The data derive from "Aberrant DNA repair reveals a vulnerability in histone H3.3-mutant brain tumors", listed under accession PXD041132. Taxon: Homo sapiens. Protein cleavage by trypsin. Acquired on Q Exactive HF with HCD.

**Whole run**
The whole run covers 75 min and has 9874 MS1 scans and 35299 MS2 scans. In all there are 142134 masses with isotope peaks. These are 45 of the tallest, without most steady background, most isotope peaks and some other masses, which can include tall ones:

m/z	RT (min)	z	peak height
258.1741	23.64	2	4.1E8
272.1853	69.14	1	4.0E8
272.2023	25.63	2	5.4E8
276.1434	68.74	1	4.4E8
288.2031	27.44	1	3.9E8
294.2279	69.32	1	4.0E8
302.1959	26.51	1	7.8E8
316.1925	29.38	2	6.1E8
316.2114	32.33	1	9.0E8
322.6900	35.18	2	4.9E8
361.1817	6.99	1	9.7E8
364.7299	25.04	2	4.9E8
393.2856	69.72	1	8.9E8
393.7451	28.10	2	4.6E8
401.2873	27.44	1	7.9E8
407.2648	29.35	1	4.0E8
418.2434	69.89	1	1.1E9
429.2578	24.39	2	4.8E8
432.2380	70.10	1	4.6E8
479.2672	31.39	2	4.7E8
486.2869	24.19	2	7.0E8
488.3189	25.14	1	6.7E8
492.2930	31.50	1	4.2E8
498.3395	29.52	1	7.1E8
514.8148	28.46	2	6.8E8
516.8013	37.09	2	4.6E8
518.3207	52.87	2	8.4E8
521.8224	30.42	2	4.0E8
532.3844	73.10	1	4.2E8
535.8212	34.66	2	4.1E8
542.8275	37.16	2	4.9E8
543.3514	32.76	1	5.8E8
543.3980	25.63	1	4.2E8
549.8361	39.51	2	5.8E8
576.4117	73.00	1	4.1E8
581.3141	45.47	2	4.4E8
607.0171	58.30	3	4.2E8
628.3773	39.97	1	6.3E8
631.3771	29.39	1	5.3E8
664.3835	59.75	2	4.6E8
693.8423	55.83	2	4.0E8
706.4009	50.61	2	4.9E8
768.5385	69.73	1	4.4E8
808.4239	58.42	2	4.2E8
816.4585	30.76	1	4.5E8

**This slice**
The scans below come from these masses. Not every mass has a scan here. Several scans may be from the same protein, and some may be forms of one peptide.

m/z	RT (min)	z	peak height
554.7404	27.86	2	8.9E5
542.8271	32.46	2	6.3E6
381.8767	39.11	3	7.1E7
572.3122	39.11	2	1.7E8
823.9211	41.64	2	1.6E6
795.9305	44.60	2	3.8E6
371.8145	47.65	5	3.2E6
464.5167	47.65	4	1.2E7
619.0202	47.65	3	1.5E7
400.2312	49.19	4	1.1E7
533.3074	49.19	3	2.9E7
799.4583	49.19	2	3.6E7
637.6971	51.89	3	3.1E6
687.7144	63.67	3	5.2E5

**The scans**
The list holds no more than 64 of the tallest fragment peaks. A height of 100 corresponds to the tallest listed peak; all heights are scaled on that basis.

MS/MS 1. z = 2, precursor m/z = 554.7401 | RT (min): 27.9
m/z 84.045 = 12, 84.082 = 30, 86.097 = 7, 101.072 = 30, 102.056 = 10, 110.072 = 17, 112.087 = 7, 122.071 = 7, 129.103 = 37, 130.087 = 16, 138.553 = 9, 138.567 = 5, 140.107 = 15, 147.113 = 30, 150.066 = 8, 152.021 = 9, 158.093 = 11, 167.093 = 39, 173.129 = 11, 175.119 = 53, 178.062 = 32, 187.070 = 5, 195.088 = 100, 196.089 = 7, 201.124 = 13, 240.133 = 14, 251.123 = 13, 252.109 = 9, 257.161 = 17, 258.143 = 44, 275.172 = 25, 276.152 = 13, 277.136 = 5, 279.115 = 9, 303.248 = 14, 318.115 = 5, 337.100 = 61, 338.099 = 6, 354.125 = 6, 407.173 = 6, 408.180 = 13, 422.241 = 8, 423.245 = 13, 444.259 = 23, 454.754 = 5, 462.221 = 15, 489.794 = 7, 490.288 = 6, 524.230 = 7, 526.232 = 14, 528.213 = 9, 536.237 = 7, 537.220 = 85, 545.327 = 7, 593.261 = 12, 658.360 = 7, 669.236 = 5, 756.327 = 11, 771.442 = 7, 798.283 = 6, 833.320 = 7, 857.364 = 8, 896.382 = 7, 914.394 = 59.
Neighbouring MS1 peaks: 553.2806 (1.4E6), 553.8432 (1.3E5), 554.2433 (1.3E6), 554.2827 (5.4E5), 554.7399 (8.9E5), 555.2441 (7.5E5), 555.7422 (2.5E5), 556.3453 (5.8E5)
Top hit: GHGTYMGEEK - confident
Ions assigned: y1 = 147.113 | y2 = 276.152 | y4 = 462.221 | y5 = 593.261 | y6 = 756.327 | y7 = 857.364 | y8 = 914.394 | y9²⁺ = 526.232 | b2 = 195.088 | b3 = 252.109 | b8 = 833.320 | y1-H2O = 129.103 | y1-NH3 = 130.087 | y2-H2O = 258.143 | y8-H2O = 896.382 | a2 = 167.093 | E-H2O immonium = 84.045 | K-NH3 immonium = 84.082 | E immonium = 102.056 | H immonium = 110.072

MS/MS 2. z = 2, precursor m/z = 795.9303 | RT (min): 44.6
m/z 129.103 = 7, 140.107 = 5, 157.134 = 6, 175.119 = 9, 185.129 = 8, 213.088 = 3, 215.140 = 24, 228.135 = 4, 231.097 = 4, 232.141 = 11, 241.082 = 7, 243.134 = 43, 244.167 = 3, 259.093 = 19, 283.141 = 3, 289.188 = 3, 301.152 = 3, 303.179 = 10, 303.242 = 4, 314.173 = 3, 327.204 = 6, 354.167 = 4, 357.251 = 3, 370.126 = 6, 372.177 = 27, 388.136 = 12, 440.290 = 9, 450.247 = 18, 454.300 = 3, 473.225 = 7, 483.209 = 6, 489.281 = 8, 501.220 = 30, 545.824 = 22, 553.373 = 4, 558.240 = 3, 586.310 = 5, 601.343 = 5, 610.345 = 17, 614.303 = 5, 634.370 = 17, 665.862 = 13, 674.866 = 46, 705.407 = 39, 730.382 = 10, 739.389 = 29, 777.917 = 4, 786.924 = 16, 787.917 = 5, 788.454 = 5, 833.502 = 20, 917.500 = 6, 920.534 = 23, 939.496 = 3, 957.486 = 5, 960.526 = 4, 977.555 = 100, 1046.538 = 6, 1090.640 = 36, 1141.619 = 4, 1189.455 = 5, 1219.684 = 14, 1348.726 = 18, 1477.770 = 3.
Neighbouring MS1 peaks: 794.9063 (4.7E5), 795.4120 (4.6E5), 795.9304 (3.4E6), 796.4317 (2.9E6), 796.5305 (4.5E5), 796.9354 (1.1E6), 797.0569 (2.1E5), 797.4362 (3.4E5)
Top hit: IEEELGSKAK(+56.03)FAGR - probable
Ions assigned: y1 = 175.119 | y2 = 232.141 | y3 = 303.179 | y4 = 450.247 | y5 = 634.370 | y6 = 705.407 | y7 = 833.502 | y8 = 920.534 | y9 = 977.555 | y9²⁺ = 489.281 | y10 = 1090.640 | y10²⁺ = 545.824 | y11 = 1219.684 | y11²⁺ = 610.345 | y12 = 1348.726 | y12²⁺ = 674.866 | y13 = 1477.770 | y13²⁺ = 739.389 | b2 = 243.134 | b3 = 372.177 | b4 = 501.220 | b5 = 614.303 | b9 = 957.486 | b10 = 1141.619 | y9-NH3 = 960.526 | y11-H2O²⁺ = 601.343 | y12-H2O²⁺ = 665.862 | y13-H2O²⁺ = 730.382 | b3-H2O = 354.167 | b4-H2O = 483.209 | a2 = 215.140 | a4 = 473.225 | a5 = 586.310 | precursor-H2O²⁺ = 786.924 | int. EE-CO = 231.097 | int. EE-H2O = 241.082 | int. EE = 259.093 | int. EEE-H2O = 370.126 | int. EEE = 388.136

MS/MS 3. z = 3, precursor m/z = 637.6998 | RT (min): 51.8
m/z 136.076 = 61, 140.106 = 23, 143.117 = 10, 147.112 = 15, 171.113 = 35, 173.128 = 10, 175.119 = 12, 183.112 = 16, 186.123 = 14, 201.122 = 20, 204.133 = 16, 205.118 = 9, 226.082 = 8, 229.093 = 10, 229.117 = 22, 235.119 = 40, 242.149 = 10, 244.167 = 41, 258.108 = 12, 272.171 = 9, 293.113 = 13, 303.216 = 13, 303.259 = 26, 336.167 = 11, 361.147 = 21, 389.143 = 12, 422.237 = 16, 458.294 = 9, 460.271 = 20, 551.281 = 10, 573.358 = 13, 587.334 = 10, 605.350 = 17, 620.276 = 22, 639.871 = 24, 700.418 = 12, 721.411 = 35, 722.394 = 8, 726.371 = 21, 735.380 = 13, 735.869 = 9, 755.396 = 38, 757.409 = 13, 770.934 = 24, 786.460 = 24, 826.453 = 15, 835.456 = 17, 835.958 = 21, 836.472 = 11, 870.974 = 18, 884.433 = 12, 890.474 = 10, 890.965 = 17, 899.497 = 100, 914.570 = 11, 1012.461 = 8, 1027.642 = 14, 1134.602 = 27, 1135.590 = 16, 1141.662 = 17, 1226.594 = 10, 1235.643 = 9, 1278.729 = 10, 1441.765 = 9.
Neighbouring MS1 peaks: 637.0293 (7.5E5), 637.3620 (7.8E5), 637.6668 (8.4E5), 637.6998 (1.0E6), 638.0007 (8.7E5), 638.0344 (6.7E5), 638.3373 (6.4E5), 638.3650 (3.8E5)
Top hit: IGAEVYHNLKNVIK(+56.03)EK - likely or IGAEVYHNLKNVIKEK(+56.03) - unlikely
Ions assigned under the best match: y1 = 147.112 | y3 = 460.271 | y4 = 573.358 | y6 = 786.460 | y7 = 914.570 | y8 = 1027.642 | y10 = 1278.729 | y10²⁺ = 639.871 | y11²⁺ = 721.411 | y12²⁺ = 770.934 | y13²⁺ = 835.456 | y14²⁺ = 870.974 | y15²⁺ = 899.497 | b2 = 171.113 | b3 = 242.149 | b8 = 884.433 | y13-H2O²⁺ = 826.453 | y15-H2O²⁺ = 890.474 | y15-NH3²⁺ = 890.965 | a2 = 143.117 | int. EV-CO = 201.122 | int. EV = 229.117 | int. GAE = 258.108 | Y immonium = 136.076 | y13²⁺ isotope = 835.958

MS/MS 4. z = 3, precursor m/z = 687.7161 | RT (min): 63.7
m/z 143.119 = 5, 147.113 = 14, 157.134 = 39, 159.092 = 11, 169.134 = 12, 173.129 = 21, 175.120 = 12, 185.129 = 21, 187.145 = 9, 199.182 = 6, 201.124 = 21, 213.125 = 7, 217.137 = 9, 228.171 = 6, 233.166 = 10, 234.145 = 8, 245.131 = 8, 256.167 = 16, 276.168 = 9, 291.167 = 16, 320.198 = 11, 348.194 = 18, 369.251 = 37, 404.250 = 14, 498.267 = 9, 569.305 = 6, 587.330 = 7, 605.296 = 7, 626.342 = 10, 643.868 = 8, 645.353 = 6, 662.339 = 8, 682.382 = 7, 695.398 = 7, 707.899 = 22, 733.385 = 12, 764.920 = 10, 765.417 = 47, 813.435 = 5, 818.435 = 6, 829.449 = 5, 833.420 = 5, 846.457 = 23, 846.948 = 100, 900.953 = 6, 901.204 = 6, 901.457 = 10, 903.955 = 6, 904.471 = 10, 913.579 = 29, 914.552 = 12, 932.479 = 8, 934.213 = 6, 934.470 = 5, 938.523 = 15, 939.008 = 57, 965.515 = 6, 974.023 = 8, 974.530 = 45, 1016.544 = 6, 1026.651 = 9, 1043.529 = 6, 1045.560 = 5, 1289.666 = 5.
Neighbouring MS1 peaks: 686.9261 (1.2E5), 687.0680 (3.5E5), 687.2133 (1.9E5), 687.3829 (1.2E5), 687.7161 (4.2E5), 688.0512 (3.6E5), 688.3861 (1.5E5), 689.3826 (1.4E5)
Top hit: LAK(+57.02)YNQLLRIEEELGSK - probable
Ions assigned: y1 = 147.113 | y2 = 234.145 | y3 = 291.167 | y4 = 404.250 | y6 = 662.339 | y8 = 904.471 | y10²⁺ = 587.330 | y11²⁺ = 643.868 | y12²⁺ = 707.899 | y14²⁺ = 846.457 | y15²⁺ = 939.008 | y15³⁺ = 626.342 | y16²⁺ = 974.530 | b2 = 185.129 | b12²⁺ = 764.920 | b13²⁺ = 829.449 | y9-NH3 = 1043.529 | y16-H2O²⁺ = 965.515 | a2 = 157.134

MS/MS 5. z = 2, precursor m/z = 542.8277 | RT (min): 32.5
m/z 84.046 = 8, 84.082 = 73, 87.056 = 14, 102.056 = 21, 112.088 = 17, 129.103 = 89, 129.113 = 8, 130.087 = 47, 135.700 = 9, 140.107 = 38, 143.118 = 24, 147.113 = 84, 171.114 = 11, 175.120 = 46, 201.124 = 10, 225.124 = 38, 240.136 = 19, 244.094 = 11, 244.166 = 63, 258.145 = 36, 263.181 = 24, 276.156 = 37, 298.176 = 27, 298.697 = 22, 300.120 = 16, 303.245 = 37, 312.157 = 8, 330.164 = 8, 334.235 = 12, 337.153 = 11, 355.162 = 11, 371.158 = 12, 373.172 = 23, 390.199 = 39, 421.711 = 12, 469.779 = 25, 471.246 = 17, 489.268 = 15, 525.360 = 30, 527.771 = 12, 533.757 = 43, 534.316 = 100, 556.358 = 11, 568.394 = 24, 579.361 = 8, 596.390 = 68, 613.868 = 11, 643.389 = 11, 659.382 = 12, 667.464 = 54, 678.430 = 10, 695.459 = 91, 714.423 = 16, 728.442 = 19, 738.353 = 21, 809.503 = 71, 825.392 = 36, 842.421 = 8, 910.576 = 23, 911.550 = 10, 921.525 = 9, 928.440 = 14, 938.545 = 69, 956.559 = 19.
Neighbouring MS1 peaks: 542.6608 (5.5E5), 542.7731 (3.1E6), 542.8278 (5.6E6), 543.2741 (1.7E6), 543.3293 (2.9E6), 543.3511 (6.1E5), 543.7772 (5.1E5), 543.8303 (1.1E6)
Top hit: RIAK(+56.03)AVNEK - probable
Ions assigned: y1 = 147.113 | y2 = 276.156 | y3 = 390.199 | y4 = 489.268 | b4²⁺ = 263.181 | b5 = 596.390 | b5²⁺ = 298.697 | b6 = 695.459 | b7 = 809.503 | b8 = 938.545 | b8²⁺ = 469.779 | y1-H2O = 129.103 | y1-NH3 = 130.087 | y2-H2O = 258.145 | y3-NH3 = 373.172 | b5-NH3 = 579.361 | b6-NH3 = 678.430 | b8-NH3 = 921.525 | a1 = 129.113 | a5 = 568.394 | a6 = 667.464 | precursor-NH3²⁺ = 534.316 | int. AV-CO = 143.118 | int. AV = 171.114 | int. NE = 244.094 | E-H2O immonium = 84.046 | K-NH3 immonium = 84.082 | N immonium = 87.056 | E immonium = 102.056 | R-NH3 immonium = 112.088

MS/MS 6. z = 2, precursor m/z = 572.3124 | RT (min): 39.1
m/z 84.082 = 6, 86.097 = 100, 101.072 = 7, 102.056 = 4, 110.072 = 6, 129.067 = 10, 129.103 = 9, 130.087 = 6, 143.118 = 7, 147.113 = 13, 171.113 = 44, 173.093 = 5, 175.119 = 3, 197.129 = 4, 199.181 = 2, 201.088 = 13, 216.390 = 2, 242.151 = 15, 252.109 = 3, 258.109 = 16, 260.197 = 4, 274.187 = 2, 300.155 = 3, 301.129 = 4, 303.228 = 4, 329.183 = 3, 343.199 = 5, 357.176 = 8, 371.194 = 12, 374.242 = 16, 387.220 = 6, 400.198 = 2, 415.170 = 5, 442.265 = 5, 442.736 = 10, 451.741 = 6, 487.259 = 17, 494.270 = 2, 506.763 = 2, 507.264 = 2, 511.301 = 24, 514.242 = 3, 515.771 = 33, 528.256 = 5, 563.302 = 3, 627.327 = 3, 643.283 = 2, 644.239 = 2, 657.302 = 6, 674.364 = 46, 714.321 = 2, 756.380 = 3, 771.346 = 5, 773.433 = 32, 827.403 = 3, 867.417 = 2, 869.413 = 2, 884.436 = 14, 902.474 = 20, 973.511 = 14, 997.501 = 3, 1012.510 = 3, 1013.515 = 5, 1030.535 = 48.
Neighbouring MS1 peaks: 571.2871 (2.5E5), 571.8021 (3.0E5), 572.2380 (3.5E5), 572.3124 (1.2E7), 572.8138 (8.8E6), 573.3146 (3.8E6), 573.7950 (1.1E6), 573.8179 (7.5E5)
Top hit: IGAEVYHNLK - confident
Ions assigned: y1 = 147.113 | y2 = 260.197 | y3 = 374.242 | y4 = 511.301 | y5 = 674.364 | y6 = 773.433 | y6²⁺ = 387.220 | y7 = 902.474 | y7²⁺ = 451.741 | y8 = 973.511 | y8²⁺ = 487.259 | y9 = 1030.535 | y9²⁺ = 515.771 | b2 = 171.113 | b3 = 242.151 | b4 = 371.194 | b8 = 884.436 | y1-H2O = 129.103 | y1-NH3 = 130.087 | y4-NH3 = 494.270 | y7-H2O²⁺ = 442.736 | y9-NH3 = 1013.515 | y9-H2O²⁺ = 506.763 | a2 = 143.118 | a4 = 343.199 | precursor-H2O²⁺ = 563.302 | int. GA-CO = 101.072 | int. GA = 129.067 | int. AE-CO = 173.093 | int. AE = 201.088 | int. HN = 252.109 | int. GAE = 258.109 | int. AEV = 300.155 | int. YH = 301.129 | int. GAEV = 357.176 | int. VYH = 400.198 | int. YHN = 415.170 | int. VYHN = 514.242 | int. YHNL = 528.256 | K-NH3 immonium = 84.082 | L/I immonium = 86.097 | E immonium = 102.056 | H immonium = 110.072 | y9-H2O²⁺ isotope = 507.264

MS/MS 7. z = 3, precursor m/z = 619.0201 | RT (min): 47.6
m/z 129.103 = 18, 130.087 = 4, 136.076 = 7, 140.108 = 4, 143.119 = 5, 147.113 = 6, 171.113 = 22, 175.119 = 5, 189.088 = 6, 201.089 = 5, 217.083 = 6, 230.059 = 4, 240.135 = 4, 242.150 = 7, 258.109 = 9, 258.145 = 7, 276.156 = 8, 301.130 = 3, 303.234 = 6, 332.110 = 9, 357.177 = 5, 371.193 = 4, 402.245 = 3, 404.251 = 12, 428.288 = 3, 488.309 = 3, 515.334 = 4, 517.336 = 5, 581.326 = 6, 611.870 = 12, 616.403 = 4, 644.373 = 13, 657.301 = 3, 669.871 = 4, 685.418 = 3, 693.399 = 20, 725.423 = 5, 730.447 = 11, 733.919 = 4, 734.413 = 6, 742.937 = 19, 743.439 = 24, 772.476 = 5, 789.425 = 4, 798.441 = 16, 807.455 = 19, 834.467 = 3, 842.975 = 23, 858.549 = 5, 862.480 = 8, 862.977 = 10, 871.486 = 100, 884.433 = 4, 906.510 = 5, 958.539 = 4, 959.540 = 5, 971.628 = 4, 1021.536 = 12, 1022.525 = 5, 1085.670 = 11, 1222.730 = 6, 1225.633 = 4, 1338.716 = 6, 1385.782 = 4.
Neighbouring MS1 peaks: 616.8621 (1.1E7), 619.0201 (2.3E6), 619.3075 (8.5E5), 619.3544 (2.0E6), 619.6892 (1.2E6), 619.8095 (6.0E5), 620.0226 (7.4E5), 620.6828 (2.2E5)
Compared with scan 6, the neutral mass is about 711.43 Da heavier. The peaks in common include that scan's b2, b3, b4, b8 and y1. Shifted by that mass, divided by the ion's charge: that scan's y2 to 971.628 (y8 here), y3 to 1085.670 (y9 here), y4 to 1222.730 (y10 here), y5 to 1385.782 (y11 here), y6²⁺ to 742.937 (y12²⁺ here).
Top hit: IGAEVYHNLKNVIKEK - confident
Ions assigned: y1 = 147.113 | y2 = 276.156 | y3 = 404.251 | y4 = 517.336 | y5 = 616.403 | y6 = 730.447 | y7 = 858.549 | y8 = 971.628 | y9 = 1085.670 | y10 = 1222.730 | y10²⁺ = 611.870 | y11 = 1385.782 | y11²⁺ = 693.399 | y12²⁺ = 742.937 | y13²⁺ = 807.455 | y14²⁺ = 842.975 | y15²⁺ = 871.486 | y15³⁺ = 581.326 | b2 = 171.113 | b3 = 242.150 | b4 = 371.193 | b8 = 884.433 | b12 = 1338.716 | y1-H2O = 129.103 | y1-NH3 = 130.087 | y2-H2O = 258.145 | y14-NH3²⁺ = 834.467 | y15-H2O²⁺ = 862.480 | y15-NH3²⁺ = 862.977 | a2 = 143.119 | int. AE = 201.089 | int. GAE = 258.109 | int. YH = 301.130 | int. GAEV = 357.177 | Y immonium = 136.076 | y12²⁺ isotope = 743.439

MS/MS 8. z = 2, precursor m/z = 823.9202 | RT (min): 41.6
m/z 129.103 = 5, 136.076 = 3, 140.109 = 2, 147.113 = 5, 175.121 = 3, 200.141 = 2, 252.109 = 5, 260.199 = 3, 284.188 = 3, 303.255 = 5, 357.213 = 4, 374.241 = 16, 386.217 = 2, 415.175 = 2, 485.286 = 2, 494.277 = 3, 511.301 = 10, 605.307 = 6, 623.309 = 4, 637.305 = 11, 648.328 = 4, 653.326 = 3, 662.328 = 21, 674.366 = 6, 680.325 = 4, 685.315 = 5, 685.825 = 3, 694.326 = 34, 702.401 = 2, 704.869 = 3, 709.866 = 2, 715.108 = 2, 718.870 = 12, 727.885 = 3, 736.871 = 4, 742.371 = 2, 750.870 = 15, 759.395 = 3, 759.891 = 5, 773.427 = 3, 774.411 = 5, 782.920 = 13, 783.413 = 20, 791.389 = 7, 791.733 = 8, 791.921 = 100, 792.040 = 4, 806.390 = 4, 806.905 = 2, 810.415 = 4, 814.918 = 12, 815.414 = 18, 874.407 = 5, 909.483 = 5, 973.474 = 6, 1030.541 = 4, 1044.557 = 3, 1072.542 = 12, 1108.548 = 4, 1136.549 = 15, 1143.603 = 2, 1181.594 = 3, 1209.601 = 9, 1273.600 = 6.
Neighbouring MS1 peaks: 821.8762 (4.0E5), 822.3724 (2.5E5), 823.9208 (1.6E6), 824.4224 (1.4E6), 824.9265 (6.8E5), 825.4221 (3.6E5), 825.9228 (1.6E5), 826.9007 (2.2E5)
Relative to scan 6, this peptide measures about 503.22 Da heavier. Shared peaks include that scan's y1, y2, y3, y4, y5, y6 and y9. Moved by the same mass: scan 6's b4 to 874.407 (b8 here).
Top hit: EAM(+15.99)RIGAEVYHNLK - confident
Ions assigned: y1 = 147.113 | y2 = 260.199 | y3 = 374.241 | y4 = 511.301 | y5 = 674.366 | y6 = 773.427 | y9 = 1030.541 | y10 = 1143.603 | y13²⁺ = 759.395 | b8 = 874.407 | b9 = 973.474 | b10 = 1136.549 | b11 = 1273.600 | b11²⁺ = 637.305 | b12²⁺ = 694.326 | b13²⁺ = 750.870 | y1-H2O = 129.103 | y3-NH3 = 357.213 | y4-NH3 = 494.277 | b8-CH4SO = 810.415 | b9-CH4SO = 909.483 | b10-CH4SO = 1072.542 | b11-CH4SO = 1209.601 | b12-H2O²⁺ = 685.315 | b12-NH3²⁺ = 685.825 | a10 = 1108.548 | precursor-CH4SO²⁺ = 791.921 | precursor-H2O²⁺ = 814.918 | precursor-NH3²⁺ = 815.414 | int. YHN = 415.175 | Y immonium = 136.076 | y13²⁺ isotope = 759.891

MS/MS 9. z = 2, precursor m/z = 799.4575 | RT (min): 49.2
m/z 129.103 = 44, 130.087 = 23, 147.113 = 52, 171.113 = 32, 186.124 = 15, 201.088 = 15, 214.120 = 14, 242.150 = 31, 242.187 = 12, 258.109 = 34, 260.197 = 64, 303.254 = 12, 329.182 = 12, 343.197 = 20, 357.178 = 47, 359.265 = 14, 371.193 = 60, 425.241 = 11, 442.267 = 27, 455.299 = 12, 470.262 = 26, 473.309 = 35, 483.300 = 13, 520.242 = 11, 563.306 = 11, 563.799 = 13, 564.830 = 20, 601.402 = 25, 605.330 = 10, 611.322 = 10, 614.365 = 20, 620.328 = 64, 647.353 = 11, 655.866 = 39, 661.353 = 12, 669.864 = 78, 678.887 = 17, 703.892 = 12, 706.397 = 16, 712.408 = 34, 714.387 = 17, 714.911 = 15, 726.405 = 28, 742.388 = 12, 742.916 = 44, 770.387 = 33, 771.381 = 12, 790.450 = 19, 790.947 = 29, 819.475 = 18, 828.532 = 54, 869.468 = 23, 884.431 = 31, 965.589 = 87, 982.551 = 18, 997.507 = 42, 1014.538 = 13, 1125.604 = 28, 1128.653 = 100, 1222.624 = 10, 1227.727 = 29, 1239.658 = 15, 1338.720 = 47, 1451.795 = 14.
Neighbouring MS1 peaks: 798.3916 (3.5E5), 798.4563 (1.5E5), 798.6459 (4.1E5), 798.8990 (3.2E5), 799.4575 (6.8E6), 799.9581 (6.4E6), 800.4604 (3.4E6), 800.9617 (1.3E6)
Against scan 7, the neutral mass is about 257.14 Da lighter. Shared peaks include that scan's b2, b3, b4, b8, b12 and y1. Moved by the same mass: scan 7's y4 to 260.197 (y2 here), y5 to 359.265 (y3 here), y6 to 473.309 (y4 here), y7 to 601.402 (y5 here), y9 to 828.532 (y7 here).
Top hit: IGAEVYHNLKNVIK - confident
Ions assigned: y1 = 147.113 | y2 = 260.197 | y3 = 359.265 | y4 = 473.309 | y5 = 601.402 | y7 = 828.532 | y8 = 965.589 | y8²⁺ = 483.300 | y9 = 1128.653 | y9²⁺ = 564.830 | y10 = 1227.727 | y10²⁺ = 614.365 | y11²⁺ = 678.887 | y13²⁺ = 742.916 | b2 = 171.113 | b3 = 242.150 | b4 = 371.193 | b5 = 470.262 | b7 = 770.387 | b8 = 884.431 | b9 = 997.507 | b10 = 1125.604 | b10²⁺ = 563.306 | b11 = 1239.658 | b11²⁺ = 620.328 | b12 = 1338.720 | b12²⁺ = 669.864 | b13 = 1451.795 | b13²⁺ = 726.405 | y1-H2O = 129.103 | y1-NH3 = 130.087 | y2-H2O = 242.187 | y4-H2O = 455.299 | b11-NH3 = 1222.624 | b11-H2O²⁺ = 611.322 | b12-NH3²⁺ = 661.353 | a4 = 343.197 | a5 = 442.267 | a7 = 742.388 | precursor-H2O²⁺ = 790.450 | precursor-NH3²⁺ = 790.947 | int. NV-CO = 186.124 | int. AE = 201.088 | int. NV = 214.120 | int. GAE = 258.109 | int. GAEV = 357.178

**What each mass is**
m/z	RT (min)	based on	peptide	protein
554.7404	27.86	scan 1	GHGTYMGEEK	EXOSC2
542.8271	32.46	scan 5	RIAK(+56.03)AVNEK	ENO1
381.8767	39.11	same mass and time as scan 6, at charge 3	IGAEVYHNLK	ENO1
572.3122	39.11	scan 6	IGAEVYHNLK	ENO1
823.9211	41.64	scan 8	EAM(+15.99)RIGAEVYHNLK	ENO1
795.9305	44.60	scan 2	IEEELGSKAK(+56.03)FAGR	ENO1
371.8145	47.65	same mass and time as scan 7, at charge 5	IGAEVYHNLKNVIKEK	ENO1
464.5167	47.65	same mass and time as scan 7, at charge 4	IGAEVYHNLKNVIKEK	ENO1
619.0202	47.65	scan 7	IGAEVYHNLKNVIKEK	ENO1
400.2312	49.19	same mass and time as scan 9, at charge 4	IGAEVYHNLKNVIK	ENO1
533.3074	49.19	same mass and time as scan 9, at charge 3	IGAEVYHNLKNVIK	ENO1
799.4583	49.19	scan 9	IGAEVYHNLKNVIK	ENO1
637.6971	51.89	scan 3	IGAEVYHNLKNVIK(+56.03)EK (site uncertain)	ENO1
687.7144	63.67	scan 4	LAK(+57.02)YNQLLRIEEELGSK	ENO1

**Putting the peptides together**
- Scans 2, 3, 4, 5, 6, 7, 8 and 9: 7 peptides of Alpha-enolase (ENO1, P06733). These scans cover residues 180-199, 327-335 and 404-426 of its 434 residues.